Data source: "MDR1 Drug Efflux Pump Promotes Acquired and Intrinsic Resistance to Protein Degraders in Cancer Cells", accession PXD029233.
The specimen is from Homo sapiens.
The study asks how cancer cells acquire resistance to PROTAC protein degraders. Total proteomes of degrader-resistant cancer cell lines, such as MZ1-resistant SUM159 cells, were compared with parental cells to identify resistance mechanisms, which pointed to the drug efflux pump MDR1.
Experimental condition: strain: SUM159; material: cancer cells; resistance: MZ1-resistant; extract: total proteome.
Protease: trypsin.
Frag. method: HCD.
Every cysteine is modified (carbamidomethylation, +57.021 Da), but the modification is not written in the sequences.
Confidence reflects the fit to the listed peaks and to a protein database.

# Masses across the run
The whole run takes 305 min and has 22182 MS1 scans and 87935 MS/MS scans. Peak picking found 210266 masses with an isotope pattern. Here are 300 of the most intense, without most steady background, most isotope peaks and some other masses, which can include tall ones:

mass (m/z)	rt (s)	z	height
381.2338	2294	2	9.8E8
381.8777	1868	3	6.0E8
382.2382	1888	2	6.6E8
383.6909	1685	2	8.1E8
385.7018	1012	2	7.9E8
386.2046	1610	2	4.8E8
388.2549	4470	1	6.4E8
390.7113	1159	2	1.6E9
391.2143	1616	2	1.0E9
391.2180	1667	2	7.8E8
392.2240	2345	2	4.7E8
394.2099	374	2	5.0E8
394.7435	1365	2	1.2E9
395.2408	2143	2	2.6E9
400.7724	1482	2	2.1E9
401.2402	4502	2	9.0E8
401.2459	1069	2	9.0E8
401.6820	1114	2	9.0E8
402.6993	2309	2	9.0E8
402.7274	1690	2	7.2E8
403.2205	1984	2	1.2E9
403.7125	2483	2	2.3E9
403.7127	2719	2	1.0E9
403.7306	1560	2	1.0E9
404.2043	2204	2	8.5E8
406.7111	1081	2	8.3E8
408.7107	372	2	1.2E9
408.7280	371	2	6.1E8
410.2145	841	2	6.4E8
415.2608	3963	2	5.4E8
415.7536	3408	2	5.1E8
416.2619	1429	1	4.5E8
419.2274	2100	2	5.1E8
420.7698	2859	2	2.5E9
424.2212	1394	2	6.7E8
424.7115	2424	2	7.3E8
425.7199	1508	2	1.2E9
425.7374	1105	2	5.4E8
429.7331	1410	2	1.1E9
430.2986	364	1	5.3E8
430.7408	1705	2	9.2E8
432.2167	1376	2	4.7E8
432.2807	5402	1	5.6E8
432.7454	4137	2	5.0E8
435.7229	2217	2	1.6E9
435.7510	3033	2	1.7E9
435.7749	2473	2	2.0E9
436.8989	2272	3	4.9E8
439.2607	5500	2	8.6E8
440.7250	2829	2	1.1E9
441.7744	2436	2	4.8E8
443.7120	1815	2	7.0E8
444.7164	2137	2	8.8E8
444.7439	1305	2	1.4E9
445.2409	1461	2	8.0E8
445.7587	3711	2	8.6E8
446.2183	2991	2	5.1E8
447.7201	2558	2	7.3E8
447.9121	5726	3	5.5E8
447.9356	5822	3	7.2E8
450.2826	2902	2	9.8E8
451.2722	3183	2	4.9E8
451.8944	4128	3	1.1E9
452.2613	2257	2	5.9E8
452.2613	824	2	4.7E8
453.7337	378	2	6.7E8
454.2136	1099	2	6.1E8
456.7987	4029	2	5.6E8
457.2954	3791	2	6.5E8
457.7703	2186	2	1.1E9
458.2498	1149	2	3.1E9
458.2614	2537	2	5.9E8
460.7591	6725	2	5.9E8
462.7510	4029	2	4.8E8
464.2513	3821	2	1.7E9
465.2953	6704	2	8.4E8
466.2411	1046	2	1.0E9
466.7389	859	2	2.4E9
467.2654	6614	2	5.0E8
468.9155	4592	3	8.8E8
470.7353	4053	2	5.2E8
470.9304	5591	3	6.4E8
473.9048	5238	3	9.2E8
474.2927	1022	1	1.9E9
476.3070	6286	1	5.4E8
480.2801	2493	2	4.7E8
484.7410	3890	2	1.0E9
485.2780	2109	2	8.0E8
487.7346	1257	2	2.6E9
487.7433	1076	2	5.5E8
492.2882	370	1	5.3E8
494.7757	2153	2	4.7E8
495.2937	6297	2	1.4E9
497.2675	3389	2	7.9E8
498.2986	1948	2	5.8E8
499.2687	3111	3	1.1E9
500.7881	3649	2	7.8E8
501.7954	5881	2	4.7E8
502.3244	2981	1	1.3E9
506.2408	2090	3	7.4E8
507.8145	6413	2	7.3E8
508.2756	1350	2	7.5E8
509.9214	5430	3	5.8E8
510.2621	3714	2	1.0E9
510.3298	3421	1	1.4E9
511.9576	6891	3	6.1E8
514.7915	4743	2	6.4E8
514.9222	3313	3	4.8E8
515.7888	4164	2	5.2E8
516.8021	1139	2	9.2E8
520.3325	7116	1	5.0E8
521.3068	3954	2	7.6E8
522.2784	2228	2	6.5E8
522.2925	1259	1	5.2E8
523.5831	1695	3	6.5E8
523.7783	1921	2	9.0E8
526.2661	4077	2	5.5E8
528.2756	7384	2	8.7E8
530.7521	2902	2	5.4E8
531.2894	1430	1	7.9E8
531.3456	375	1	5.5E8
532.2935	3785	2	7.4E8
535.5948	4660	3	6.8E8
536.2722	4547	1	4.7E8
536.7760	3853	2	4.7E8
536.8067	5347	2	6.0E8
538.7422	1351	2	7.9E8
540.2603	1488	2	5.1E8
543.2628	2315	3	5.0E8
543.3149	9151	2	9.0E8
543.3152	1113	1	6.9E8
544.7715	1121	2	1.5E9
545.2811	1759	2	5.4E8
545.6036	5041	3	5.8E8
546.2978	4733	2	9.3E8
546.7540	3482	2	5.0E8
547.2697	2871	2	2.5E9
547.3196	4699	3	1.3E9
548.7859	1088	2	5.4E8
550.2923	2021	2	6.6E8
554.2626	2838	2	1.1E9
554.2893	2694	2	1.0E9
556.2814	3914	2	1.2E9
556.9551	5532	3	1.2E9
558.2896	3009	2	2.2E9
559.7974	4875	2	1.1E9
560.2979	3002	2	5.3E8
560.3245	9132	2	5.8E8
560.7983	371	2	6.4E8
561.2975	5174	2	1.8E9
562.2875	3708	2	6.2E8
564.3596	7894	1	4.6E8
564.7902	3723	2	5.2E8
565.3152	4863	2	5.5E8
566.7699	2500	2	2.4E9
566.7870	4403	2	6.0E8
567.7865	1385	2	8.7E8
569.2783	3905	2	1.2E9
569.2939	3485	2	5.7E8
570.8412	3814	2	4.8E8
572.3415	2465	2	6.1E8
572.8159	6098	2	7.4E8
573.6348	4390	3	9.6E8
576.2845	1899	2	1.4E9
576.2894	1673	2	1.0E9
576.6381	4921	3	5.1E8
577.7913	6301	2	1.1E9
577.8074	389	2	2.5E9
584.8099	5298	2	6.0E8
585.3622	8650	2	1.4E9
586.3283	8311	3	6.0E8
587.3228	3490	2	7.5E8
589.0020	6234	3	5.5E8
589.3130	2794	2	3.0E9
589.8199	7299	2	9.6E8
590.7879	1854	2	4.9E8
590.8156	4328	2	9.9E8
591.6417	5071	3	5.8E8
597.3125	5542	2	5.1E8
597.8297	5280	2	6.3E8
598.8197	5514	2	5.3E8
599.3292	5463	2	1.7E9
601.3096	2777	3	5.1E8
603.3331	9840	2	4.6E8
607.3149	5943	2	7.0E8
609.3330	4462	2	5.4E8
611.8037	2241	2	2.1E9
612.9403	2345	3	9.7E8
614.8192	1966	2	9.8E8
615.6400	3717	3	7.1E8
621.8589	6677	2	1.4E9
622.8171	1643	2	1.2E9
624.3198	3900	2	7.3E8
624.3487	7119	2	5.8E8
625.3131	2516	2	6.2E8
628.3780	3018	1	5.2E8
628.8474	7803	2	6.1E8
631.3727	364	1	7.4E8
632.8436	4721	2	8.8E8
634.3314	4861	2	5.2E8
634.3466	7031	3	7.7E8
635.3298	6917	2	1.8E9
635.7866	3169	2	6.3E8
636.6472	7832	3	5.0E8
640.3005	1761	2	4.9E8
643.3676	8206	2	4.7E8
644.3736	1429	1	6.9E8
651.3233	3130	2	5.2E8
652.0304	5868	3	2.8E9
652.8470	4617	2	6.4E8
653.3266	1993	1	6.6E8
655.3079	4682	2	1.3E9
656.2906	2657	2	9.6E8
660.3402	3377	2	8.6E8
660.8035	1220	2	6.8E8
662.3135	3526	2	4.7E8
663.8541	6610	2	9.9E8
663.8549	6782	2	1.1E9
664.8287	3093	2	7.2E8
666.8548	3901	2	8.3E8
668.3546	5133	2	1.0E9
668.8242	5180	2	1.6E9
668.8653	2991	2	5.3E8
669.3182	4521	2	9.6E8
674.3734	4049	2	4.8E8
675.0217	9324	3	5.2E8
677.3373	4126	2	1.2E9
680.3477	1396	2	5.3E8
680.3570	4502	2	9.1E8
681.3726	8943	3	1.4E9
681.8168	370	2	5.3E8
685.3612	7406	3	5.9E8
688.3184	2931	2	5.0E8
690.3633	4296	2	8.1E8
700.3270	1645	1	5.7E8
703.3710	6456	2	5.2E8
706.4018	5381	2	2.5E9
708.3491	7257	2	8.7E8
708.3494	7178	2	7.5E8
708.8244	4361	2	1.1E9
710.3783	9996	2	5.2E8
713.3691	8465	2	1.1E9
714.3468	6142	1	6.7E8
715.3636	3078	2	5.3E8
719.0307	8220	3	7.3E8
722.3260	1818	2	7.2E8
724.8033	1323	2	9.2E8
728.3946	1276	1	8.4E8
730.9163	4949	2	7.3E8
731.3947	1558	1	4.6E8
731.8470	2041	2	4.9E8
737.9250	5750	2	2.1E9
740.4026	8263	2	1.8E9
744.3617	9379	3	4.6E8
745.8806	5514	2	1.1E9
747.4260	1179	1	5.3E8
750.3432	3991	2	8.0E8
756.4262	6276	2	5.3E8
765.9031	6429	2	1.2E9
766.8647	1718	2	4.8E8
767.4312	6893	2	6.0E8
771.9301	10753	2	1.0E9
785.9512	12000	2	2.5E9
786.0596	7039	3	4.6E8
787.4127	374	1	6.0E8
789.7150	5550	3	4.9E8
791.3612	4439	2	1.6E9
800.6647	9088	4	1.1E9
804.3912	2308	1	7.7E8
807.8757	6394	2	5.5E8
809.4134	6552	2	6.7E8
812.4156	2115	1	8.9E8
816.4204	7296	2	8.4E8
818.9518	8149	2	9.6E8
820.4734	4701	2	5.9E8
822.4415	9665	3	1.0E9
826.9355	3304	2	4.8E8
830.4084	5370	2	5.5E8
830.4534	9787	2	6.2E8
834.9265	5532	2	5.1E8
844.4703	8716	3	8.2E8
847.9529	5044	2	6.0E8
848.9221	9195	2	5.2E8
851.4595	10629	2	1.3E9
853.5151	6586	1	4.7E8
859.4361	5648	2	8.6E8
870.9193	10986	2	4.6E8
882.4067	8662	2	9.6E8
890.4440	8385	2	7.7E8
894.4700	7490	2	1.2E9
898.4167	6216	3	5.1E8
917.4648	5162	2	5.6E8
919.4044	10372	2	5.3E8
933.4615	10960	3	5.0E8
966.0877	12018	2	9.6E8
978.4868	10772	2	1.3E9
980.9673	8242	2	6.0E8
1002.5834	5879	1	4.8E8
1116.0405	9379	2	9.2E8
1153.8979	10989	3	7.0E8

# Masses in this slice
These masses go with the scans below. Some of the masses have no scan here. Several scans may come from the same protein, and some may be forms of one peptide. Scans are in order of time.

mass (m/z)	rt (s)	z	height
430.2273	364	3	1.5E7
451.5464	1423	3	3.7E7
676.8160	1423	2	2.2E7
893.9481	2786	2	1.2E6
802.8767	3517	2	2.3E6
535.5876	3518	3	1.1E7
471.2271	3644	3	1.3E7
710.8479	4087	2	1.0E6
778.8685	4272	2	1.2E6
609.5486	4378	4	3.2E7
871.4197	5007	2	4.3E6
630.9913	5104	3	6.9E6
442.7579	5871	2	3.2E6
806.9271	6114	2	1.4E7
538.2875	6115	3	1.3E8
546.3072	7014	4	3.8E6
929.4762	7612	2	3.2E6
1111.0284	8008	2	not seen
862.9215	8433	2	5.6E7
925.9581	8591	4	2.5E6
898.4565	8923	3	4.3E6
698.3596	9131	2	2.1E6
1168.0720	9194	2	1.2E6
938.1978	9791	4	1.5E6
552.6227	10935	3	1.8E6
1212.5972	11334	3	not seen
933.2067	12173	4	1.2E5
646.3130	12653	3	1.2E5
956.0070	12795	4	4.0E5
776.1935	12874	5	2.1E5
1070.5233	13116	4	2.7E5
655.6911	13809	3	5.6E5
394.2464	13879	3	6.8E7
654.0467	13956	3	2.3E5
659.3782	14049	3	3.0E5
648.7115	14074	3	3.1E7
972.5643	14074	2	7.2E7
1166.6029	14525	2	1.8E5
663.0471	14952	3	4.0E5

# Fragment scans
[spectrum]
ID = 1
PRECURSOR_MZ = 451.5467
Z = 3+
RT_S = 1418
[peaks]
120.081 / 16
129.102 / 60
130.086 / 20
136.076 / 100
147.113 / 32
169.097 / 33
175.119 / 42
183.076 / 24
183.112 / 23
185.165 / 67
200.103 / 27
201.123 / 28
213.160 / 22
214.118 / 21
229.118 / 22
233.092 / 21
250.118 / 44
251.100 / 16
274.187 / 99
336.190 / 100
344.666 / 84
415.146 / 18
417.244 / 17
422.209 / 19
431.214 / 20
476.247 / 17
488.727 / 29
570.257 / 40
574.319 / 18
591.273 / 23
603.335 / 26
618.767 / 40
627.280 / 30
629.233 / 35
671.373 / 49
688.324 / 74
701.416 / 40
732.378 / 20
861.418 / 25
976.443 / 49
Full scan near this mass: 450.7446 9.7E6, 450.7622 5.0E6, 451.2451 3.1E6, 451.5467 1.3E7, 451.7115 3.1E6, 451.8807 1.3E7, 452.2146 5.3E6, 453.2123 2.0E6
Assignment: VNYDEENWRK, 0.99
Marked peaks: y(1)-H2O = 129.10; y(1)-NH3 = 130.09; imm(Y) = 136.08; y(1) = 147.11; b(2) = 214.12; y(6)-H2O(2+) = 422.21; y(6)(2+) = 431.21; y(7)(2+) = 488.73; y(8)(2+) = 570.26; y(4) = 603.34; y(9)-NH3(2+) = 618.77; y(9)(2+) = 627.28; y(5) = 732.38; y(6) = 861.42; y(7) = 976.44

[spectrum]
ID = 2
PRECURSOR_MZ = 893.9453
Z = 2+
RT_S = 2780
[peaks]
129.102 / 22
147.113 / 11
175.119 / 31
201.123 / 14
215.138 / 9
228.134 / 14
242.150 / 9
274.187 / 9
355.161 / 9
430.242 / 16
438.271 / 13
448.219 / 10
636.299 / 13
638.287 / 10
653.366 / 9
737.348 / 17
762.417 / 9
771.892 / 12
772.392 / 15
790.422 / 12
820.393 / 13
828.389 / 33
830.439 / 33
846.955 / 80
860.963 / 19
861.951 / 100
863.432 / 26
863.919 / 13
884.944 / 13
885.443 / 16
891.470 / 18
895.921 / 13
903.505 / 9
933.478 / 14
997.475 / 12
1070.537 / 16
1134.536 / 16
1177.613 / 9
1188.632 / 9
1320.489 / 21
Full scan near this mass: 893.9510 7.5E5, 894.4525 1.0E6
Assignment: SLITTHHLM(+15.99)VYGNER, 0.90
Marked peaks: y(1) = 175.12; b(2) = 201.12; y(10)(2+) = 636.30; y(5) = 638.29; b(6) = 653.37; y(6) = 737.35; b(7) = 790.42; y(7)-CH4SO = 820.39; precursor-CH4SO(2+) = 861.95; precursor-H2O(2+) = 884.94; precursor-NH3(2+) = 885.44; b(8) = 903.51; y(8)-CH4SO = 933.48; y(8) = 997.48; y(9)-CH4SO = 1070.54; y(9) = 1134.54

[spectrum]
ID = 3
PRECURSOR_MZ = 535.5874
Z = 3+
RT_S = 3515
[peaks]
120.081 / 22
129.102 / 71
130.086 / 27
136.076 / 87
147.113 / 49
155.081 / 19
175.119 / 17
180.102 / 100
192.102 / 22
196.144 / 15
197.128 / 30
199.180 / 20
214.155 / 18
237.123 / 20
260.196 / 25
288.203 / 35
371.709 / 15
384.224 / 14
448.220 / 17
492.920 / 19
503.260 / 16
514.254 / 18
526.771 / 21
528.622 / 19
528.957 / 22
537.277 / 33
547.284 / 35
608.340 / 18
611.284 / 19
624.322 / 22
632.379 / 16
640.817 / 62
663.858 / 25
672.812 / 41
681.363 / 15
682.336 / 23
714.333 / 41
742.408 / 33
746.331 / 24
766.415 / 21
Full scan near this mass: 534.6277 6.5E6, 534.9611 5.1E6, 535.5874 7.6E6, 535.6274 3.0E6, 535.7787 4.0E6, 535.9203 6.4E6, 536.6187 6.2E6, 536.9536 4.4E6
Assignment: LM(+15.99)FDRSEVYGPM(+15.99)K, 0.90
Marked peaks: imm(F) = 120.08; y(1)-H2O = 129.10; y(1)-NH3 = 130.09; imm(Y) = 136.08; y(1) = 147.11; b(2)-CH4SO = 197.13; y(4)-CH4SO = 384.22; y(4) = 448.22; precursor-CH4SO(3+) = 514.25; y(5)-CH4SO = 547.28; y(5) = 611.28; y(11)-CH4SO(2+) = 640.82; y(11)(2+) = 672.81; y(12)-CH4SO(2+) = 714.33; y(12)(2+) = 746.33

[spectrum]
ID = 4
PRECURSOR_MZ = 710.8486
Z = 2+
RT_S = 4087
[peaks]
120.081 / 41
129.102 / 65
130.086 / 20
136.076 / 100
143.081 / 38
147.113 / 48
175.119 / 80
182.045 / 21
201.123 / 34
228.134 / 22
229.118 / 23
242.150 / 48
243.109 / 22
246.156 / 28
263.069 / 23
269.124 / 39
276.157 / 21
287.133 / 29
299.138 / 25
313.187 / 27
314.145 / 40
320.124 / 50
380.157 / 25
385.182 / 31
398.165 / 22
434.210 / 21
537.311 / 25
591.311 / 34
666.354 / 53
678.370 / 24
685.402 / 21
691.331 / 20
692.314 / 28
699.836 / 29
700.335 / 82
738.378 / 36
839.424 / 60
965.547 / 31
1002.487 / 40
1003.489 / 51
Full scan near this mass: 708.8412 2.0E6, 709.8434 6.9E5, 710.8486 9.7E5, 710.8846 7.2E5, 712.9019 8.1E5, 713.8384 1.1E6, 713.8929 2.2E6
Assignment: (+43.01)-VVATTQM(+15.99)QAADAR, 0.40
Marked peaks: b(1) = 143.08; y(1) = 175.12; b(2) = 242.15; y(2) = 246.16; b(3) = 313.19

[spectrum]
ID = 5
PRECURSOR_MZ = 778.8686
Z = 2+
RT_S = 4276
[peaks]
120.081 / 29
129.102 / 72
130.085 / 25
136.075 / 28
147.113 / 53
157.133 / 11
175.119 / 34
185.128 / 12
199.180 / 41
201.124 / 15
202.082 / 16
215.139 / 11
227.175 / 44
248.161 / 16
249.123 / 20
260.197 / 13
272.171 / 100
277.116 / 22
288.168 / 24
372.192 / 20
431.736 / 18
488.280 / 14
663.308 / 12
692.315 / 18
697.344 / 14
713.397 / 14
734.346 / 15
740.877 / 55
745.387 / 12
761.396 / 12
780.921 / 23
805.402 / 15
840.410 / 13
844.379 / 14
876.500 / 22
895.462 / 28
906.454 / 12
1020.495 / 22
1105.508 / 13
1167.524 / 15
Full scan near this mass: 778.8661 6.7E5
Assignment: EFLM(+15.99)NTLNQSDTK, 0.99
Marked peaks: imm(F) = 120.08; y(1)-H2O = 129.10; y(1)-NH3 = 130.09; y(1) = 147.11; y(2) = 248.16; a(2) = 249.12; b(2) = 277.12; b(3)-H2O = 372.19; y(6) = 692.32; y(7) = 805.40; y(8) = 906.45; y(9) = 1020.50; y(10) = 1167.52

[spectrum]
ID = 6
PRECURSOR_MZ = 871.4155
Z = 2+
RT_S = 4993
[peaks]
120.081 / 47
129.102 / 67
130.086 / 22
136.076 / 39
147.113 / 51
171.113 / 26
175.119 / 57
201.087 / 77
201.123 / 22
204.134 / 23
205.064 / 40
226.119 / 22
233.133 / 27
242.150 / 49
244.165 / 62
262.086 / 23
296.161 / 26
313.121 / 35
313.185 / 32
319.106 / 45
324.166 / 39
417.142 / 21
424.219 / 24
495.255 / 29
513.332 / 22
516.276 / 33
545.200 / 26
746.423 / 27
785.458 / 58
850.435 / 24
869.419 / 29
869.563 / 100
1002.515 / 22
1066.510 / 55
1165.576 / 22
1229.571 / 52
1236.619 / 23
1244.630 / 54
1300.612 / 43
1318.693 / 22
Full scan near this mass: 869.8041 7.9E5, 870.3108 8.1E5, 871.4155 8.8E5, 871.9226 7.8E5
Assignment: EAIQAYSESLM(+15.99)TSAPK, 0.90
Marked peaks: y(1)-H2O = 129.10; y(1)-NH3 = 130.09; imm(Y) = 136.08; y(1) = 147.11; b(2) = 201.09; y(2) = 244.17; b(3)-H2O = 296.16; int. AIQ = 313.19; b(4)-H2O = 424.22; b(5)-H2O = 495.26; y(8) = 850.44; y(10)-CH4SO = 1002.52; y(10) = 1066.51; y(11)-CH4SO = 1165.58; y(11) = 1229.57; y(12)-CH4SO = 1236.62; y(12) = 1300.61

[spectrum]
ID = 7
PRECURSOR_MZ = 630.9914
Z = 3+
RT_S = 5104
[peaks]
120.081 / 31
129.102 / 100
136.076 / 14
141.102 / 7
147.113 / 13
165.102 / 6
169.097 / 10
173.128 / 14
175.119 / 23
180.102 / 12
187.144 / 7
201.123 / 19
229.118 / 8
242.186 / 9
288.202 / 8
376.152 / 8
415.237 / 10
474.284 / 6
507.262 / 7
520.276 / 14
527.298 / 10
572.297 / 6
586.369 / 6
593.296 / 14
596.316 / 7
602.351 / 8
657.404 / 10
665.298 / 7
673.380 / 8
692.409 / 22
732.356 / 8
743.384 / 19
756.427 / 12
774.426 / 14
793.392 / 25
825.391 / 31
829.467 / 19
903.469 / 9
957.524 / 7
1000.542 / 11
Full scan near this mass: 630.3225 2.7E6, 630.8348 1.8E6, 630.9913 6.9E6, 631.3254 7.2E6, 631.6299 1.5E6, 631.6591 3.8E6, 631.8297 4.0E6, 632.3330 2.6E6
Assignment: LKGEMM(+15.99)DLQHGSLFLR, 0.50; LKGEM(+15.99)MDLQHGSLFLR, 0.40
Marked peaks (top candidate): imm(F) = 120.08; b(3)-H2O(2+) = 141.10; y(1) = 175.12; b(2) = 242.19; y(2) = 288.20; int. M(+15.99)DL = 376.15; y(7)(2+) = 415.24; y(9)-NH3(2+) = 527.30; y(15)(3+) = 593.30; y(6) = 692.41; y(12)(2+) = 732.36; y(14)-CH4SO(2+) = 793.39; y(14)(2+) = 825.39; y(7) = 829.47; y(8) = 957.52

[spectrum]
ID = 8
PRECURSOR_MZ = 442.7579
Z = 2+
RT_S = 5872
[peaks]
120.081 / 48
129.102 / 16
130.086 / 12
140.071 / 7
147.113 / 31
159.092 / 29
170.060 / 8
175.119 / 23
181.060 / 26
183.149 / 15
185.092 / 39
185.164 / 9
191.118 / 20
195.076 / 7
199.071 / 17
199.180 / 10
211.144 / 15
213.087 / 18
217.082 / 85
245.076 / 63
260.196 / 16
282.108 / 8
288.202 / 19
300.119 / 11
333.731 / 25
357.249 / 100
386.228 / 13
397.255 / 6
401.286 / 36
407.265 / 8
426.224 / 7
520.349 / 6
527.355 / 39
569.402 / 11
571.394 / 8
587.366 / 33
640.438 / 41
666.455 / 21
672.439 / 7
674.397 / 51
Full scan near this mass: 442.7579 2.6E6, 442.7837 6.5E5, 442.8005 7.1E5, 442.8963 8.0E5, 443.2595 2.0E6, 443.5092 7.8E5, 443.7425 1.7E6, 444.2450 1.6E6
Assignment: DELGIPLK, 0.99
Marked peaks: y(1)-H2O = 129.10; y(1)-NH3 = 130.09; y(1) = 147.11; int. IP-CO = 183.15; int. IP = 211.14; a(2) = 217.08; b(2) = 245.08; y(2) = 260.20; y(3) = 357.25; y(5) = 527.36; y(6) = 640.44

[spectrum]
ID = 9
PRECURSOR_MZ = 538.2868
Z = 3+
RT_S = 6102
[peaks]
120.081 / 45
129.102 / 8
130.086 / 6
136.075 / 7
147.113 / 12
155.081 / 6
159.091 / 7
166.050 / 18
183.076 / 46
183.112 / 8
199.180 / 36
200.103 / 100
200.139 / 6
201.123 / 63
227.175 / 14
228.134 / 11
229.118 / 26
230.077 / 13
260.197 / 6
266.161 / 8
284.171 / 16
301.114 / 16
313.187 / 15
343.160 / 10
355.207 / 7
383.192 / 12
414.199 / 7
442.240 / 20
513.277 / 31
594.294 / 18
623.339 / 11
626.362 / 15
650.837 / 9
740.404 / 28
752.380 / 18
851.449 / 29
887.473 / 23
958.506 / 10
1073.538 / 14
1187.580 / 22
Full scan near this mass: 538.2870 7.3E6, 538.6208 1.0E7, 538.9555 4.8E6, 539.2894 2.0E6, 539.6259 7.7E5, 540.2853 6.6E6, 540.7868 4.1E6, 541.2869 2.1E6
Assignment: AQIINDAFNLASAHK, 0.99
Marked peaks: imm(F) = 120.08; y(1)-H2O = 129.10; y(1)-NH3 = 130.09; y(1) = 147.11; b(2)-NH3 = 183.08; int. II-CO = 199.18; b(2) = 200.10; int. IN-CO = 200.14; int. II = 227.18; int. IN = 228.13; int. ND = 230.08; y(2)-H2O = 266.16; y(2) = 284.17; int. NDA = 301.11; b(3) = 313.19; int. IND = 343.16; y(3) = 355.21; int. INDA = 414.20; y(4) = 442.24; y(5) = 513.28; y(11)(2+) = 594.29; y(6) = 626.36; y(12)(2+) = 650.84; y(7) = 740.40; y(8) = 887.47; y(9) = 958.51; y(10) = 1073.54; y(11) = 1187.58

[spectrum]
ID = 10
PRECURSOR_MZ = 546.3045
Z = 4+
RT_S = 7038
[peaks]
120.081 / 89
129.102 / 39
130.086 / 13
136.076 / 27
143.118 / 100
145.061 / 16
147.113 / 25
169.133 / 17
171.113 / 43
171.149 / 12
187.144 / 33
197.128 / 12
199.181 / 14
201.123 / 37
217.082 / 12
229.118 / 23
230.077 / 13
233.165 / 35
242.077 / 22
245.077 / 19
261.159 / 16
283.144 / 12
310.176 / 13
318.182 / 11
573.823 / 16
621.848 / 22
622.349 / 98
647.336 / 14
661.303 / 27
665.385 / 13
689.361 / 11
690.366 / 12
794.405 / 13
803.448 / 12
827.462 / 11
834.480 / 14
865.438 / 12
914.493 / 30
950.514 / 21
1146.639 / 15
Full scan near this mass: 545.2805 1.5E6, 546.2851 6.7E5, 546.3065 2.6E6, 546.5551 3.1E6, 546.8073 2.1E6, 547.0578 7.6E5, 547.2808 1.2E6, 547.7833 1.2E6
Assignment: AVESLKPSIETLSTDLHTIK, 0.60
Marked peaks: y(1)-H2O = 129.10; y(1)-NH3 = 130.09; a(2) = 143.12; y(1) = 147.11; b(2) = 171.11; y(7) = 827.46; y(8) = 914.49

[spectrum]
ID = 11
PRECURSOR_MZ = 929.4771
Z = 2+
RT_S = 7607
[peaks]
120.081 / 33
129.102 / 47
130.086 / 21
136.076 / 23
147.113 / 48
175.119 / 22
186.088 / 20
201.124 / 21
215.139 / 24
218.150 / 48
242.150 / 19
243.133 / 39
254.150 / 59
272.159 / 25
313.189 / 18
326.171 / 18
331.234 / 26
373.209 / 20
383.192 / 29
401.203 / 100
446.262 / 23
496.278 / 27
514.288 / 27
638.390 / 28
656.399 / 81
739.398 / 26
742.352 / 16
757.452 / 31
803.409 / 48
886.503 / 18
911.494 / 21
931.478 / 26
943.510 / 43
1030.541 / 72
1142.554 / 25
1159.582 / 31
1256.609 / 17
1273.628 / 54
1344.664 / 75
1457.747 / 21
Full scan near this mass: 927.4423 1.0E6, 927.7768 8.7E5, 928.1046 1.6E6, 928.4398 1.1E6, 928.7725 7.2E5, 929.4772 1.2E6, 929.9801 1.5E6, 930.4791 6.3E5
Assignment: ASIEIANESGETPLDIAK, 0.99
Marked peaks: y(1)-H2O = 129.10; y(1)-NH3 = 130.09; y(1) = 147.11; int. AN = 186.09; y(2)-NH3 = 201.12; int. IE-CO = 215.14; y(2) = 218.15; int. IE = 243.13; b(3)-H2O = 254.15; b(3) = 272.16; int. PLD = 326.17; y(3) = 331.23; a(4) = 373.21; b(4)-H2O = 383.19; b(4) = 401.20; y(4) = 446.26; b(5)-H2O = 496.28; b(5) = 514.29; y(6)-H2O = 638.39; y(6) = 656.40; y(7) = 757.45; y(9) = 943.51; y(10) = 1030.54; y(11)-NH3 = 1142.55; y(11) = 1159.58; y(12)-NH3 = 1256.61; y(12) = 1273.63; y(13) = 1344.66; y(14) = 1457.75

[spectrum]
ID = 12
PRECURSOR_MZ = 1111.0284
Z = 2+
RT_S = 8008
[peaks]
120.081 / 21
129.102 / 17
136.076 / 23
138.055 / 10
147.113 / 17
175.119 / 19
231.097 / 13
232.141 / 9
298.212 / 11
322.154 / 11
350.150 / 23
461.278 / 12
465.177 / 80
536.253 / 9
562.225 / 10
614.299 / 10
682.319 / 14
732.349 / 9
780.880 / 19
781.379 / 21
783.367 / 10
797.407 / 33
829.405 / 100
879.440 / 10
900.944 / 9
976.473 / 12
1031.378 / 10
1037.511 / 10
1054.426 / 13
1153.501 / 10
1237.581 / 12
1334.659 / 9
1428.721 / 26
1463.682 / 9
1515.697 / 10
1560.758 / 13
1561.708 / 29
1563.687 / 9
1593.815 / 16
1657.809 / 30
Assignment: YWDVPPPGFEHITPM(+15.99)QYK, 0.90
Marked peaks: imm(F) = 120.08; y(1)-H2O = 129.10; imm(Y) = 136.08; y(1) = 147.11; a(2) = 322.15; b(2) = 350.15; b(3) = 465.18; y(5) = 682.32; y(12)(2+) = 732.35; y(13)(2+) = 780.88; y(13)(2+)+i = 781.38; y(6) = 783.37; y(14)-CH4SO(2+) = 797.41; y(14)(2+) = 829.41; y(7)-NH3 = 879.44; y(12) = 1463.68; y(13) = 1560.76; y(14)-CH4SO = 1593.82; y(14) = 1657.81

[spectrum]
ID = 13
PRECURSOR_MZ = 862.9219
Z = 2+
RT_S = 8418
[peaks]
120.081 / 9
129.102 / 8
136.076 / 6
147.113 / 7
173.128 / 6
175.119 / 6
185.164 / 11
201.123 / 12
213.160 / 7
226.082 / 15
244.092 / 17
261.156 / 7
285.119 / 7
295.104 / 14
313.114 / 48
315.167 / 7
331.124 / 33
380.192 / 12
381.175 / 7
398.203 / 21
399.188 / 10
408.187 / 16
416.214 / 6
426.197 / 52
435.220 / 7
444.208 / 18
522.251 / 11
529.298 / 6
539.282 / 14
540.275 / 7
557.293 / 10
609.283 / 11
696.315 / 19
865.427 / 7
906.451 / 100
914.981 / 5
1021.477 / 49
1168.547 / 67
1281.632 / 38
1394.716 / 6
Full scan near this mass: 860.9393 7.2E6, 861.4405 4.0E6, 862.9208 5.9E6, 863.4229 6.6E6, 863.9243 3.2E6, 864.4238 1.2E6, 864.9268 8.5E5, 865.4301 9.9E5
Assignment: ENSLLFDPLSSSSSNK, 0.99
Marked peaks: imm(F) = 120.08; y(1)-H2O = 129.10; y(1) = 147.11; int. SL-CO = 173.13; int. SL = 201.12; b(2)-H2O = 226.08; b(2) = 244.09; y(2) = 261.16; b(3)-H2O = 313.11; int. NSL = 315.17; b(3) = 331.12; a(4) = 416.21; b(4)-H2O = 426.20; y(4) = 435.22; b(4) = 444.21; y(5) = 522.25; a(5) = 529.30; b(5)-H2O = 539.28; b(5) = 557.29; y(6) = 609.28; y(7) = 696.32; y(9) = 906.45; y(10) = 1021.48; y(11) = 1168.55; y(12) = 1281.63; y(13) = 1394.72

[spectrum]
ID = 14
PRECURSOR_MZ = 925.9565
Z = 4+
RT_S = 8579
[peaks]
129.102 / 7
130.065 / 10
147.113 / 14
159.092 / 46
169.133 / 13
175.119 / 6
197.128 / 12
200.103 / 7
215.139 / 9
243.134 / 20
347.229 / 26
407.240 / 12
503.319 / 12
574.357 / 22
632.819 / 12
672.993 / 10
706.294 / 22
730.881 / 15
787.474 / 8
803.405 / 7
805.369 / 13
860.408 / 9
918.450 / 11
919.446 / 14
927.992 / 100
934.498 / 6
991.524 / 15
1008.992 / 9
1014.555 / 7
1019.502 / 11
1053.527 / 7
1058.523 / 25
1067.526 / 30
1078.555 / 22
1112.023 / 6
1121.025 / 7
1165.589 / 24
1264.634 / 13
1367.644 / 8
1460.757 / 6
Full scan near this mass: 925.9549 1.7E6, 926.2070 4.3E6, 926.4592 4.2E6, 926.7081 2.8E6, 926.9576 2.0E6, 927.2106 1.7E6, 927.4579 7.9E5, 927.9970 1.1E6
Assignment: LGVHPLSCHGW(+15.99)VLGEHGDSSVPVWSGM(+15.99)NVAGVSLK, 0.30
Marked peaks: y(1)-H2O = 129.10; y(1) = 147.11; imm(W) = 159.09; int. VP-CO = 169.13; int. VP = 197.13; y(4)-NH3(2+) = 215.14; y(3) = 347.23; b(4) = 407.24; y(5) = 503.32; y(6) = 574.36; y(12)(2+) = 632.82; y(14)(2+) = 730.88; y(8) = 787.47; y(9) = 934.50; y(10) = 991.52; y(11)-CH4SO = 1014.56; b(10) = 1058.52; y(11) = 1078.56; b(21)-H2O(2+) = 1112.02; b(21)(2+) = 1121.03; y(12) = 1264.63; y(14) = 1460.76

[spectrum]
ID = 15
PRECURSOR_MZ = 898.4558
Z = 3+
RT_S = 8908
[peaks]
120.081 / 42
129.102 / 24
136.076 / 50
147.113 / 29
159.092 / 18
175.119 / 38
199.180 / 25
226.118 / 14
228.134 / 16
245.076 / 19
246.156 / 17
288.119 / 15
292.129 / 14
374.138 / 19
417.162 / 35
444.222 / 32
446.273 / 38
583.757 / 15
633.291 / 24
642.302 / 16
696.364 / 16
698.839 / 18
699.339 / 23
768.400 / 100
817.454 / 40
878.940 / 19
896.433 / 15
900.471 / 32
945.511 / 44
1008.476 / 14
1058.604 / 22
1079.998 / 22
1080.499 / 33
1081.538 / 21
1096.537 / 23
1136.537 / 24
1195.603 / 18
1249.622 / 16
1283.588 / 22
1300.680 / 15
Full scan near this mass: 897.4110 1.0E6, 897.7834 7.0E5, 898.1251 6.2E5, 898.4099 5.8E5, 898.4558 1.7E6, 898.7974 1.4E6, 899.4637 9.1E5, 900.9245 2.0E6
Assignment: EDRPISFYQLGSNQLQSNAVSLAR, 0.90
Marked peaks: imm(F) = 120.08; imm(Y) = 136.08; y(1) = 175.12; b(2) = 245.08; y(2) = 246.16; y(4) = 446.27; y(8) = 817.45; y(9) = 945.51; b(8) = 1008.48; y(10) = 1058.60; b(9) = 1136.54; b(10) = 1249.62
Probably mixed in: DRPQEADGIDSVIVVDNVPQVGPDR (3+, m/z 897.45): y(4) = 444.22; y(7) = 768.40; y(10) = 1096.54; y(11) = 1195.60; b(12) = 1283.59

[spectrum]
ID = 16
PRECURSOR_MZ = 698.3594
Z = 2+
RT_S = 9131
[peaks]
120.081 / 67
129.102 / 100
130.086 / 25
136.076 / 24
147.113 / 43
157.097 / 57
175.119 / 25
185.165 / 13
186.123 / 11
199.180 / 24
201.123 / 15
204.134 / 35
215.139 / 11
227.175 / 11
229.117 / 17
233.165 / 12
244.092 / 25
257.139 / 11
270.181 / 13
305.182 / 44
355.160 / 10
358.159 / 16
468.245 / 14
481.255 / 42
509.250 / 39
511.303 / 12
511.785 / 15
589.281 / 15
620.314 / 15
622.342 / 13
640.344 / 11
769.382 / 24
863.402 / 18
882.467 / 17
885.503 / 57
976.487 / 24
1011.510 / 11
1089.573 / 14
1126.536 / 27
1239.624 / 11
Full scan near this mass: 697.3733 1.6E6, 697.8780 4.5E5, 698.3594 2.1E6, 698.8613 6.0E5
Assignment: GVLDTGRHMPGAGK, 0.90
Marked peaks: a(2) = 129.10; y(1)-NH3 = 130.09; y(1) = 147.11; b(2) = 157.10; y(2)-H2O = 186.12; y(2) = 204.13; b(3) = 270.18; b(5)-H2O = 468.25; y(12)(2+) = 620.31; y(10) = 1011.51; y(11) = 1126.54; y(12) = 1239.62

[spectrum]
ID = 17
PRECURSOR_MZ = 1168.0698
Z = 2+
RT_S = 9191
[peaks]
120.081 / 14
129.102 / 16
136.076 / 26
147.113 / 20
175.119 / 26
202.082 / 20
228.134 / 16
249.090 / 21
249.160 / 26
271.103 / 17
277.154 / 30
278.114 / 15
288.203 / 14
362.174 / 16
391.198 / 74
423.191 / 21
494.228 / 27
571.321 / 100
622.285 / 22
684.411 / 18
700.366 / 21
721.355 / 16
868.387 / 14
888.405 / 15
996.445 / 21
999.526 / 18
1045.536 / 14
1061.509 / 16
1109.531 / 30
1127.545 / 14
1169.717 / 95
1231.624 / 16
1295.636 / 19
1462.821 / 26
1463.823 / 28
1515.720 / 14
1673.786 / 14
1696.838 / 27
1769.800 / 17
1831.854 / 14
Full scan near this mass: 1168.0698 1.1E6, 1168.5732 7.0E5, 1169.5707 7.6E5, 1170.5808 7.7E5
Assignment: IYNLGTGTGYSVLQM(+15.99)VQAM(+15.99)EK, 0.99
Marked peaks: y(1)-H2O = 129.10; imm(Y) = 136.08; y(1) = 147.11; int. NL = 228.13; a(2) = 249.16; b(2) = 277.15; int. YN = 278.11; b(3) = 391.20; y(3) = 423.19; y(4) = 494.23; y(5) = 622.29; y(6) = 721.36; y(7) = 868.39; y(8) = 996.45; y(9)-CH4SO = 1045.54; y(9) = 1109.53; b(11) = 1127.55; y(11) = 1295.64; y(13) = 1515.72; y(15) = 1673.79; b(16)-NH3 = 1696.84; y(17) = 1831.85

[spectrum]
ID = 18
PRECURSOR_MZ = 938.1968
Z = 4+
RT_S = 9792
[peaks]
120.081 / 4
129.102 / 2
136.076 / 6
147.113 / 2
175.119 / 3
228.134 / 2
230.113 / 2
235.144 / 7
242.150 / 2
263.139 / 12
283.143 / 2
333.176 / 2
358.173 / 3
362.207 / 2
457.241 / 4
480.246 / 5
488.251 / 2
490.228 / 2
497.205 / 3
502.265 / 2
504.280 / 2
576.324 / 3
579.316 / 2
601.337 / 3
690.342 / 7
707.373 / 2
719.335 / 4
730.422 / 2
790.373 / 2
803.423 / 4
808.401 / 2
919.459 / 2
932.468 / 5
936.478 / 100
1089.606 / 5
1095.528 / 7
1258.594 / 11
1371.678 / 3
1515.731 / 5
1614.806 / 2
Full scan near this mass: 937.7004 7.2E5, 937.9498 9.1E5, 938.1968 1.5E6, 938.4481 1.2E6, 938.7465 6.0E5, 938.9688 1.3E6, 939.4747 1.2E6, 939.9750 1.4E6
Assignment: YFN(+0.98)PTGAHASGCIGEDPQGIPNNLM(+15.99)PYVSQVAIGR as its M+2 isotope, 0.15; YFNPTGAHASGCIGEDPQGIPNN(+0.98)LM(+15.99)PYVSQVAIGR as its M+2 isotope, 0.15; YFNPTGAHASGCIGEDPQGIPN(+0.98)NLM(+15.99)PYVSQVAIGR as its M+2 isotope, 0.10; YFNPTGAHASGCIGEDPQGIPNNLM(+15.99)PYVSQVAIGR as its M+3 isotope, 0.10
Marked peaks (top candidate): imm(F) = 120.08; imm(Y) = 136.08; y(1) = 175.12; a(2) = 283.14; y(7) = 730.42; y(10) = 1089.61

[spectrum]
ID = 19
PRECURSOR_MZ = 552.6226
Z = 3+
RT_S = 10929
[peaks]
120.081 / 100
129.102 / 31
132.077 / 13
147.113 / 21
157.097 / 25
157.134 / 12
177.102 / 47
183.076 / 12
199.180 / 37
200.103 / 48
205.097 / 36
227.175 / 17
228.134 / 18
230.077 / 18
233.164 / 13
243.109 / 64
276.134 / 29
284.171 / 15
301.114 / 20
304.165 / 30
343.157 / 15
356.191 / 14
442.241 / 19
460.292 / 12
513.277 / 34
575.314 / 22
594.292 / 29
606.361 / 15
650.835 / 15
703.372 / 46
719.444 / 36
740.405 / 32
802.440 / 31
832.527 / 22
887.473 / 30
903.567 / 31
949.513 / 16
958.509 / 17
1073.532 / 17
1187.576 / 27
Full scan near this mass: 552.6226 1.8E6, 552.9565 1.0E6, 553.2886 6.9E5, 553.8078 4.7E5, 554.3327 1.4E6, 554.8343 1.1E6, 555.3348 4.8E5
Assignment: (+43.01)-AQIINDAFNLASAHK, 0.45
Marked peaks: imm(F) = 120.08; y(1)-H2O = 129.10; y(1) = 147.11; b(2) = 243.11; y(2) = 284.17; int. NDA = 301.11; b(3) = 356.19; y(4) = 442.24; y(5) = 513.28; y(11)(2+) = 594.29; y(12)(2+) = 650.84; y(7) = 740.41; y(8) = 887.47; y(9) = 958.51; y(10) = 1073.53; y(11) = 1187.58

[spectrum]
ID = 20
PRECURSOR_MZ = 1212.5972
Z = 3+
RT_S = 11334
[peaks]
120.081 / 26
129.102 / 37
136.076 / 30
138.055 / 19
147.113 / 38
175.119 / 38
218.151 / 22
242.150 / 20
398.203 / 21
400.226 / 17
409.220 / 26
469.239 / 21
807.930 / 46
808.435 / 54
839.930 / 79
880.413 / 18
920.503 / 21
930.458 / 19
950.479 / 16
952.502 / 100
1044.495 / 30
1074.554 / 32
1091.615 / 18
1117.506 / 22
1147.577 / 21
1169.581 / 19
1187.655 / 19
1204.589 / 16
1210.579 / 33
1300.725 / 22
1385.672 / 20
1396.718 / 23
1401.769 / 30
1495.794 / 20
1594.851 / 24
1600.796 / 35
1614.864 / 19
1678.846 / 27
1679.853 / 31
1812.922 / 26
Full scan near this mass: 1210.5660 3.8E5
Assignment: RLSFTPDGSLLLTPAGCVESGENVM(+15.99)NTTYVFSR as its M+1 isotope, 0.55
Marked peaks: imm(F) = 120.08; imm(Y) = 136.08; y(1) = 175.12; y(3) = 409.22; b(10) = 1074.55; y(20)(2+) = 1117.51; b(11) = 1187.66; b(12) = 1300.73; b(13) = 1401.77

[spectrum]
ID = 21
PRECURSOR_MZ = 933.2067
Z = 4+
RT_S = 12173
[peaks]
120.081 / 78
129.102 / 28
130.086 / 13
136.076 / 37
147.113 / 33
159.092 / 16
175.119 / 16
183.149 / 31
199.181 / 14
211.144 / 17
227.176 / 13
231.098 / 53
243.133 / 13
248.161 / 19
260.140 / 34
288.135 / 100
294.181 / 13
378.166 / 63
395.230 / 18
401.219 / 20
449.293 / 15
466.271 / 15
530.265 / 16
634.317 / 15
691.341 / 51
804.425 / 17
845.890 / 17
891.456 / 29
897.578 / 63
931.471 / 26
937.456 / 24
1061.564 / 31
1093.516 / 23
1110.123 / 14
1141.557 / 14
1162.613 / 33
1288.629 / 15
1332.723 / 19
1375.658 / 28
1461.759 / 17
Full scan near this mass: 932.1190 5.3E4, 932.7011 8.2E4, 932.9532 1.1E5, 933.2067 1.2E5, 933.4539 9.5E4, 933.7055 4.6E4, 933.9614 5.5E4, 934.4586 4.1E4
Assignment: LPRGAGGADPSHSCPRGAAGQSSWAPAGQEFASFLTK as its M+3 isotope, 0.30; PPAGECVTFYFQNTFLDTQLESTYRKGEGVFK, 0.15
Marked peaks (top candidate): imm(F) = 120.08; y(1)-H2O = 129.10; y(1)-NH3 = 130.09; y(1) = 147.11; imm(W) = 159.09; b(3)-H2O(2+) = 175.12; a(2) = 183.15; b(2) = 211.14; y(2) = 248.16

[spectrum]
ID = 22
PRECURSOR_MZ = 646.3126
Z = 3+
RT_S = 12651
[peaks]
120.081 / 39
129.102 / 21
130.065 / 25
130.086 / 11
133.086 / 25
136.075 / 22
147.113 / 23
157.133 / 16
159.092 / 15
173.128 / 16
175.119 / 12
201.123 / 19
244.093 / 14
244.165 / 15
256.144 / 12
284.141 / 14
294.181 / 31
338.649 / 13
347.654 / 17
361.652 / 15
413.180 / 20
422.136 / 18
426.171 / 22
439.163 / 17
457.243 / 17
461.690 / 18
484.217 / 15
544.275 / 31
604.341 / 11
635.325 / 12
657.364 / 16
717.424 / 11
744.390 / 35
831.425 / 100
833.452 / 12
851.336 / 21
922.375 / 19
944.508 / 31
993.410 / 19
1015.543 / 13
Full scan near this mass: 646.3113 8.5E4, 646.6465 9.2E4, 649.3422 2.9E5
Assignment: QYM(+15.99)PWEAALSSLSYFK, 0.99
Marked peaks: imm(F) = 120.08; y(1)-H2O = 129.10; y(1)-NH3 = 130.09; imm(Y) = 136.08; y(1) = 147.11; imm(W) = 159.09; int. LS-CO = 173.13; int. LS = 201.12; int. PW-CO = 256.14; int. PW = 284.14; y(2) = 294.18; int. PWE = 413.18; b(3)-NH3 = 422.14; b(3) = 439.16; y(3) = 457.24; int. PWEA = 484.22; y(4) = 544.28; y(5) = 657.36; y(6) = 744.39; y(7) = 831.43; b(6) = 851.34; b(7) = 922.38; y(8) = 944.51; b(8) = 993.41; y(9) = 1015.54

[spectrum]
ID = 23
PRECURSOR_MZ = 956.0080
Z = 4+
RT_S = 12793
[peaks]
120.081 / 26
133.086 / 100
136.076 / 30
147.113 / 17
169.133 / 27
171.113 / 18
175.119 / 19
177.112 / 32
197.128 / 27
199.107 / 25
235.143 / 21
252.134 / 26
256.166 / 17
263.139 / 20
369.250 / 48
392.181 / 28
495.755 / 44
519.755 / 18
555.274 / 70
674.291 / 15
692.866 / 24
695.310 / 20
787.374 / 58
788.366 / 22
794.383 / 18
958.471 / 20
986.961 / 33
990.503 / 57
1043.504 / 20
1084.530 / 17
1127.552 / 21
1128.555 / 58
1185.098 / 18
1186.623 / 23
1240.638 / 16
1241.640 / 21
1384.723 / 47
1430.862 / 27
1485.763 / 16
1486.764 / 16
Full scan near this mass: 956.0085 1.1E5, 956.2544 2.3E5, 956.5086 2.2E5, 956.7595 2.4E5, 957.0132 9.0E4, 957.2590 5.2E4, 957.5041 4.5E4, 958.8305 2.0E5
Assignment: AM(+15.99)QAAGQIPATALLPTMTPDGLAVTPTPVPVVGSQM(+15.99)TR, 0.90
Marked peaks: y(1) = 175.12; int. VVG = 256.17; y(9)(2+) = 495.76; b(7) = 674.29; y(13)(2+) = 692.87; y(6) = 695.31; b(8) = 787.37; y(7) = 794.38; y(9) = 990.50; b(12) = 1127.55; y(11) = 1186.62; b(13) = 1240.64; b(13)+i = 1241.64; y(13) = 1384.72; y(14) = 1485.76; y(14)+i = 1486.76

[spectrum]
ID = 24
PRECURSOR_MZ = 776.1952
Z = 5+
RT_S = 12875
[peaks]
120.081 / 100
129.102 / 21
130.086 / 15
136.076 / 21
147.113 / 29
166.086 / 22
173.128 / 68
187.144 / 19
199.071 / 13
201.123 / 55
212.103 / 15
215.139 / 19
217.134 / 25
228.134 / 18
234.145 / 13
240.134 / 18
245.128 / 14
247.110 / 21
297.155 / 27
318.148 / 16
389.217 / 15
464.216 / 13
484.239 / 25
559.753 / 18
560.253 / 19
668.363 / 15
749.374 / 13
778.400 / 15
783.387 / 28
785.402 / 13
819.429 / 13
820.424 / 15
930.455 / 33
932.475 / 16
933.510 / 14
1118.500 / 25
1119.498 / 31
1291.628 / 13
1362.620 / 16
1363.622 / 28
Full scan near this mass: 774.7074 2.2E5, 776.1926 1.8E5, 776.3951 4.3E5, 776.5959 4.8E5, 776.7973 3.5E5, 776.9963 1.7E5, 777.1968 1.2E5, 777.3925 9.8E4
Assignment: VM(+15.99)AVDALASSHPLSTPASEINTPAQISELFDAISYSK, 0.60
Marked peaks: imm(F) = 120.08; y(1)-H2O = 129.10; y(1)-NH3 = 130.09; imm(Y) = 136.08; y(1) = 147.11; y(2) = 234.15; b(2) = 247.11; int. PAQ = 297.16; b(3) = 318.15; y(4) = 484.24; y(6) = 668.36; y(7) = 783.39; y(8) = 930.46

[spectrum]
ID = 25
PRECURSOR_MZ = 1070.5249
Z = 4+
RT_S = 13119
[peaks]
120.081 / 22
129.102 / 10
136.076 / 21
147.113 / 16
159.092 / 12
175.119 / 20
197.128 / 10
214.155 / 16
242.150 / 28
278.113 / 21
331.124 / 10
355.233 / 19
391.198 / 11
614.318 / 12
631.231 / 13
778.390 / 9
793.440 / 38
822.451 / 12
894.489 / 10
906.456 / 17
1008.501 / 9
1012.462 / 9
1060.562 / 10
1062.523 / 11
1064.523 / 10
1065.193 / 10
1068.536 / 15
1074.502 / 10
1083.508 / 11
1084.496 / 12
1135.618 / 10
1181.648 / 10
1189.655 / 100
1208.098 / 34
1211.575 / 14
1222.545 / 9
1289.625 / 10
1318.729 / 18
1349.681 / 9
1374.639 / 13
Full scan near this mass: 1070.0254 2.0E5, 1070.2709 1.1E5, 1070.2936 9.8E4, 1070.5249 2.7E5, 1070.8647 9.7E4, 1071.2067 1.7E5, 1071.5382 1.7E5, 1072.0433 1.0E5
Assignment: SDQIGLPDFNAGAM(+15.99)ENWGLVTYRENSLLFDPLSSSSSNK as its M+3 isotope, 0.25; SDQIGLPDFNAGAM(+15.99)ENWGLVTYREN(+0.98)SLLFDPLSSSSSNK as its M+2 isotope, 0.20
Marked peaks (top candidate): imm(F) = 120.08; y(1)-H2O = 129.10; imm(Y) = 136.08; y(1) = 147.11; imm(W) = 159.09; b(3) = 331.12; b(6) = 614.32; y(9) = 906.46; y(19)-NH3(2+) = 1064.52

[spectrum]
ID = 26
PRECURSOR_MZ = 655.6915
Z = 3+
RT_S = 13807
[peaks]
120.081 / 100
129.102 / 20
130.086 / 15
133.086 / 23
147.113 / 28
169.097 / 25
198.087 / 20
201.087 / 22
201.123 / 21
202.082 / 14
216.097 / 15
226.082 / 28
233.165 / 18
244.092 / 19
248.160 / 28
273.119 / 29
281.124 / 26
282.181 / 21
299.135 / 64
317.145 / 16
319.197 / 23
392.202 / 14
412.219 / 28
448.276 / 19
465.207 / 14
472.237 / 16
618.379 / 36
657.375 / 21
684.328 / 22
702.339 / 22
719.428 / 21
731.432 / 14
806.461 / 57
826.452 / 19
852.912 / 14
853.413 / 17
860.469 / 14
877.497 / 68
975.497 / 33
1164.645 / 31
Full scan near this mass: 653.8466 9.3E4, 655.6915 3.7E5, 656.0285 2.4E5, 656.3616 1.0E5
Assignment: (+43.01)-ATTLSNAVSSLASTGLSLTK, 0.85
Marked peaks: y(1)-H2O = 129.10; y(1)-NH3 = 130.09; y(1) = 147.11; b(2)-H2O = 198.09; int. LS = 201.12; int. SN = 202.08; b(2) = 216.10; y(2) = 248.16; int. SNA = 273.12; b(3)-H2O = 299.14; b(3) = 317.15; b(4)-H2O = 412.22; y(4) = 448.28; y(6) = 618.38; b(7)-H2O = 684.33; b(7) = 702.34; y(7) = 719.43; y(8) = 806.46; y(9)-NH3 = 860.47; y(9) = 877.50; y(12) = 1164.65

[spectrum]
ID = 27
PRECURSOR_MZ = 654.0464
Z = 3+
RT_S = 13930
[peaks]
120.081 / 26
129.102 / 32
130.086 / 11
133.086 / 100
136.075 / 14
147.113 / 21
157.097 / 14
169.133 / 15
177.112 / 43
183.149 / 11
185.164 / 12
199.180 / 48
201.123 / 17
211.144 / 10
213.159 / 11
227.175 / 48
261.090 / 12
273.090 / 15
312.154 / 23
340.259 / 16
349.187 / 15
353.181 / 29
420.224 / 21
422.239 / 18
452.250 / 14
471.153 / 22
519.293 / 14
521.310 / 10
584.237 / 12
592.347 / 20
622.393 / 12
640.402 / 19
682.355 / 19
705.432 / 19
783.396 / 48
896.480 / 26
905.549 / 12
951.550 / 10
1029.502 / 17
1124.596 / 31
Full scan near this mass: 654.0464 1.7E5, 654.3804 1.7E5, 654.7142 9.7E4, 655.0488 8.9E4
Assignment: LLIVSNPVDILTYVAW(+15.99)K, 0.75; LIIVSNPVDILTYVAW(+15.99)K, 0.15
Marked peaks (top candidate): y(1)-H2O = 129.10; y(1)-NH3 = 130.09; imm(Y) = 136.08; y(1) = 147.11; int. IV-CO = 185.16; a(2) = 199.18; int. IV = 213.16; b(2) = 227.18; int. PVD = 312.15; b(3) = 340.26; y(2) = 349.19; y(3) = 420.22; y(4) = 519.29; b(6)-H2O = 622.39; b(6) = 640.40; y(5) = 682.36; y(6) = 783.40; y(7) = 896.48; b(9) = 951.55; y(9) = 1124.60

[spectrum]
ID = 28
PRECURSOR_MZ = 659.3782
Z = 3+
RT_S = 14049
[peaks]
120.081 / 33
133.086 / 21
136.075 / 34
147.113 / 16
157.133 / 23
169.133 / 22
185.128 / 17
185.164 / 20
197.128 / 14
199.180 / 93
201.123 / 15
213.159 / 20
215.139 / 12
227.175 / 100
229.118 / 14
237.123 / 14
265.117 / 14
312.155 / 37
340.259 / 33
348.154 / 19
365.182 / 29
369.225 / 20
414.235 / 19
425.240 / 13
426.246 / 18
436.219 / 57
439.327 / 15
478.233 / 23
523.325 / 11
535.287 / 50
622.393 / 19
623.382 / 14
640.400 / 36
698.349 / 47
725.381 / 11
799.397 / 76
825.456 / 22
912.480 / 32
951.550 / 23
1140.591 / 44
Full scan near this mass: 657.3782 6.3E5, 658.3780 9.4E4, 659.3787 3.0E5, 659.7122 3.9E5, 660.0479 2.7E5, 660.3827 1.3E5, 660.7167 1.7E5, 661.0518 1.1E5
Assignment: LLIVSNPVDILTYVAW(+31.99)K, 0.75; LIIVSNPVDILTYVAW(+31.99)K, 0.15
Marked peaks (top candidate): imm(Y) = 136.08; y(1) = 147.11; int. PV-CO = 169.13; int. IV-CO = 185.16; int. PV = 197.13; a(2) = 199.18; int. DI-CO = 201.12; int. IV = 213.16; int. LT = 215.14; b(2) = 227.18; int. DI = 229.12; int. TY-CO = 237.12; int. TY = 265.12; int. PVD = 312.16; b(3) = 340.26; y(2)-NH3 = 348.15; y(2) = 365.18; int. IVSN = 414.24; int. PVDI = 425.24; y(3) = 436.22; b(4) = 439.33; y(4) = 535.29; b(6)-H2O = 622.39; b(6) = 640.40; y(5) = 698.35; y(6) = 799.40; y(7) = 912.48; b(9) = 951.55; y(9) = 1140.59

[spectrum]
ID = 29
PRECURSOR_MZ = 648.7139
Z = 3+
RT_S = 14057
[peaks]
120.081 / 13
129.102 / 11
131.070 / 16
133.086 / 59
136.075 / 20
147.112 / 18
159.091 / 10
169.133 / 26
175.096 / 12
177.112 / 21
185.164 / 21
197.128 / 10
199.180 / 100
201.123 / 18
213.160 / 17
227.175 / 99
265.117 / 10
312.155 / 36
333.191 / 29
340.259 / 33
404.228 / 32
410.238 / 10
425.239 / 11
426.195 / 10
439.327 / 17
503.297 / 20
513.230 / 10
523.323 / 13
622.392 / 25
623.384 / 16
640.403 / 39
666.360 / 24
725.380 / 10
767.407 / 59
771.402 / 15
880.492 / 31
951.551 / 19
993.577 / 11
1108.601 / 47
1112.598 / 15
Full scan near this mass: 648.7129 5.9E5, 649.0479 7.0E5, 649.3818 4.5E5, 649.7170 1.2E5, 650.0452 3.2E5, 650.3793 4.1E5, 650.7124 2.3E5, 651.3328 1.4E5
Assignment: LLIVSNPVDILTYVAWK, 0.90; LIIVSNPVDILTYVAWK, 0.10
Marked peaks (top candidate): y(1)-H2O = 129.10; imm(Y) = 136.08; y(1) = 147.11; imm(W) = 159.09; int. PV-CO = 169.13; int. IV-CO = 185.16; int. PV = 197.13; a(2) = 199.18; int. IV = 213.16; b(2) = 227.18; int. TY = 265.12; int. PVD = 312.16; y(2) = 333.19; b(3) = 340.26; y(3) = 404.23; int. PVDI = 425.24; int. NPVD = 426.20; b(4) = 439.33; y(4) = 503.30; b(6)-H2O = 622.39; b(6) = 640.40; y(5) = 666.36; y(6) = 767.41; y(7) = 880.49; b(9) = 951.55; y(8) = 993.58; y(9) = 1108.60

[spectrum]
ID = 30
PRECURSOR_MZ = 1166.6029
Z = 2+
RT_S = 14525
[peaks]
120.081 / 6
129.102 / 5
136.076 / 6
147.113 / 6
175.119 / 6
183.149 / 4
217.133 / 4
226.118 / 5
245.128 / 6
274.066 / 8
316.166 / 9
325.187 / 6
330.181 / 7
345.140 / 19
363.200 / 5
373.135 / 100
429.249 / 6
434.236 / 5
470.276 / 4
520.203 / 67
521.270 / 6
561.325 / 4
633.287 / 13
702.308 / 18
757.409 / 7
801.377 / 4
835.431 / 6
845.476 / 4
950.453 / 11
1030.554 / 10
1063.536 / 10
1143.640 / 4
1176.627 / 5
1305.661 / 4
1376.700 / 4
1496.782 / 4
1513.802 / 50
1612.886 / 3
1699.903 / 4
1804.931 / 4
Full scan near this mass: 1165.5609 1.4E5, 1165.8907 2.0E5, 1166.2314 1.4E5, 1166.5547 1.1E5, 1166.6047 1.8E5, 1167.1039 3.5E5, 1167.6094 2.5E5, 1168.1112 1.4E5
Assignment: (+43.01)-DDVFLSVPCILGQNGISDLVK, 0.90
Marked peaks: imm(F) = 120.08; y(1)-H2O = 129.10; y(1) = 147.11; b(2) = 274.07; a(3) = 345.14; b(3) = 373.14; b(4) = 520.20; y(5) = 561.33; b(5) = 633.29; b(6)-H2O = 702.31; y(14)(2+) = 757.41; b(7)-H2O = 801.38; y(8) = 845.48; y(10) = 1030.55; y(11) = 1143.64; y(14)-NH3 = 1496.78; y(14) = 1513.80; y(15) = 1612.89; y(16) = 1699.90

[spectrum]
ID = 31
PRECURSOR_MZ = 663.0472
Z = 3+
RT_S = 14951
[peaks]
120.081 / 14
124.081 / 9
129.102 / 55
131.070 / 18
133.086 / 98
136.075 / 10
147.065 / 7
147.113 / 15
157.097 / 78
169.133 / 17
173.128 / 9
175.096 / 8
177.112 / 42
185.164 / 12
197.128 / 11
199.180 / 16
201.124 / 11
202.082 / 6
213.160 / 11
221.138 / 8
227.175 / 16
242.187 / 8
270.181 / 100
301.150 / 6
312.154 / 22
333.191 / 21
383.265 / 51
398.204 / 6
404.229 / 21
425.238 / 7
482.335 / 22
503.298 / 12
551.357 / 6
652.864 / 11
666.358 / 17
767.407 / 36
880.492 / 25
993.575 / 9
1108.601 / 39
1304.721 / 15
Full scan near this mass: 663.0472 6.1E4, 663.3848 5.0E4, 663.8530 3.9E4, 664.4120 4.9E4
Relative to scan 29, the neutral mass is about 43.00 Da heavier. Recurring here: that scan's y(2), y(3), y(4), y(5), y(6), y(7), y(8) and y(9). Moved by the same mass: scan 29's b(2) to 270.18, b(3) to 383.27, b(4) to 482.34.
Assignment: (+43.01)-LLIVSNPVDILTYVAWK, 0.75; (+43.01)-LIIVSNPVDILTYVAWK, 0.15
Marked peaks (top candidate): a(1) = 129.10; imm(Y) = 136.08; y(1) = 147.11; b(1) = 157.10; int. PV-CO = 169.13; int. IV-CO = 185.16; int. PV = 197.13; int. LI-CO = 199.18; int. SN = 202.08; int. IV = 213.16; int. LI = 227.18; a(2) = 242.19; b(2) = 270.18; int. VSN = 301.15; int. PVD = 312.15; y(2) = 333.19; b(3) = 383.27; int. VSNP = 398.20; y(3) = 404.23; int. PVDI = 425.24; b(4) = 482.34; y(4) = 503.30; b(5)-H2O = 551.36; y(11)(2+) = 652.86; y(5) = 666.36; y(6) = 767.41; y(7) = 880.49; y(8) = 993.58; y(9) = 1108.60; y(11) = 1304.72

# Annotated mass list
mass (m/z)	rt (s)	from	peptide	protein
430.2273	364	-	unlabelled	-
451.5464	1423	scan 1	VNYDEENWRK	ANPEP
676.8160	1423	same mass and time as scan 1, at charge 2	VNYDEENWRK	ANPEP
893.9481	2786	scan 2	SLITTHHLM(+15.99)VYGNER	PICALM
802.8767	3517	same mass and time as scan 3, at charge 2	LM(+15.99)FDRSEVYGPM(+15.99)K	ANPEP
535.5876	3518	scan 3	LM(+15.99)FDRSEVYGPM(+15.99)K	ANPEP
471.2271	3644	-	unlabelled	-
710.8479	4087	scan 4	(+43.01)-VVATTQM(+15.99)QAADAR (only a guess)	ANPEP, if the peptide is right
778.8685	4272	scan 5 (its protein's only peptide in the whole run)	EFLM(+15.99)NTLNQSDTK	PCF11 (rests on one peptide)
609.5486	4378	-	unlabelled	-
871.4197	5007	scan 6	EAIQAYSESLM(+15.99)TSAPK	SCARB1 (or a close relative)
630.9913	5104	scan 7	LKGEMM(+15.99)DLQHGSLFLR (site uncertain)	LDHA
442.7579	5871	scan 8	DELGIPLK	CHAF1B
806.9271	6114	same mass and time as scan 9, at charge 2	AQIINDAFNLASAHK	ANPEP
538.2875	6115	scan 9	AQIINDAFNLASAHK	ANPEP
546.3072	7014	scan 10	AVESLKPSIETLSTDLHTIK (uncertain)	ASAP2, if the peptide is right
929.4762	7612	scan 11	ASIEIANESGETPLDIAK	ASAP2
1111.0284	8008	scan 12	YWDVPPPGFEHITPM(+15.99)QYK	U2AF2
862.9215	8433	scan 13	ENSLLFDPLSSSSSNK	ANPEP
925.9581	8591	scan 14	LGVHPLSCHGW(+15.99)VLGEHGDSSVPVWSGM(+15.99)NVAGVSLK (only a guess)	LDHA, if the peptide is right
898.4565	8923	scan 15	EDRPISFYQLGSNQLQSNAVSLAR	ASAP2
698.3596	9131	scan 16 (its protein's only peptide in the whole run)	GVLDTGRHMPGAGK	TAFAZZIN (or a close relative) (rests on one peptide)
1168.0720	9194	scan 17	IYNLGTGTGYSVLQM(+15.99)VQAM(+15.99)EK	GALE
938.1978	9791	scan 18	YFN(+0.98)PTGAHASGCIGEDPQGIPNNLM(+15.99)PYVSQVAIGR as its M+2 isotope (only a guess)	GALE, if the peptide is right
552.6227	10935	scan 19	(+43.01)-AQIINDAFNLASAHK (only a guess)	ANPEP, if the peptide is right
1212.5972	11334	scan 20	RLSFTPDGSLLLTPAGCVESGENVM(+15.99)NTTYVFSR as its M+1 isotope (uncertain)	CHAF1B, if the peptide is right
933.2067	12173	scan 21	LPRGAGGADPSHSCPRGAAGQSSWAPAGQEFASFLTK as its M+3 isotope (only a guess)	-
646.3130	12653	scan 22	QYM(+15.99)PWEAALSSLSYFK	ANPEP
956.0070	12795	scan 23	AM(+15.99)QAAGQIPATALLPTMTPDGLAVTPTPVPVVGSQM(+15.99)TR	U2AF2
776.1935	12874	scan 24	VM(+15.99)AVDALASSHPLSTPASEINTPAQISELFDAISYSK (uncertain)	ANPEP, if the peptide is right
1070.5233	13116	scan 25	SDQIGLPDFNAGAM(+15.99)ENWGLVTYRENSLLFDPLSSSSSNK as its M+3 isotope (only a guess)	ANPEP, if the peptide is right
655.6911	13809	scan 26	(+43.01)-ATTLSNAVSSLASTGLSLTK	PICALM
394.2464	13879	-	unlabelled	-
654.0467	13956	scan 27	LLIVSNPVDILTYVAW(+15.99)K (I or L uncertain)	LDHA (or a close relative)
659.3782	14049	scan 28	LLIVSNPVDILTYVAW(+31.99)K (I or L uncertain)	LDHA (or a close relative)
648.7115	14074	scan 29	LLIVSNPVDILTYVAWK	LDHA (or a close relative)
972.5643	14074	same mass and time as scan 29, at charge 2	LLIVSNPVDILTYVAWK	LDHA (or a close relative)
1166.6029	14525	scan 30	(+43.01)-DDVFLSVPCILGQNGISDLVK	LDHA
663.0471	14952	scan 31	(+43.01)-LLIVSNPVDILTYVAWK (I or L uncertain)	LDHA (or a close relative)

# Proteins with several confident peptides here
- Scans 1, 3, 9, 13 and 22: 5 peptides of Aminopeptidase N (ANPEP, P15144). These scans cover residues 364-379, 632-641, 659-673 and 691-719 of its 967 residues. Scans 4, 19, 24 and 25 may belong here too.
- Scans 2 and 26: 2 peptides of Phosphatidylinositol-binding clathrin assembly protein (PICALM, Q13492). These scans cover residues 78-92 and 299-318 of its 652 residues.
- Scans 7, 27, 28, 29, 30 and 31: 3 peptides of L-lactate dehydrogenase A chain (LDHA, P00338). These scans cover residues 58-73, 133-149 and 285-305 of its 332 residues. 1 of the peptides could also come from a close relative. Scan 14 may belong here too.
- Scans 11 and 15: 2 peptides of Arf-GAP with SH3 domain, ANK repeat and PH domain-containing protein 2 (ASAP2, O43150). These scans cover residues 645-662 and 717-740 of its 1006 residues. Scan 10 may belong here too.
- Scans 12 and 23: 2 peptides of Splicing factor U2AF 65 kDa subunit (U2AF2, P26368). These scans cover residues 91-146 of its 475 residues.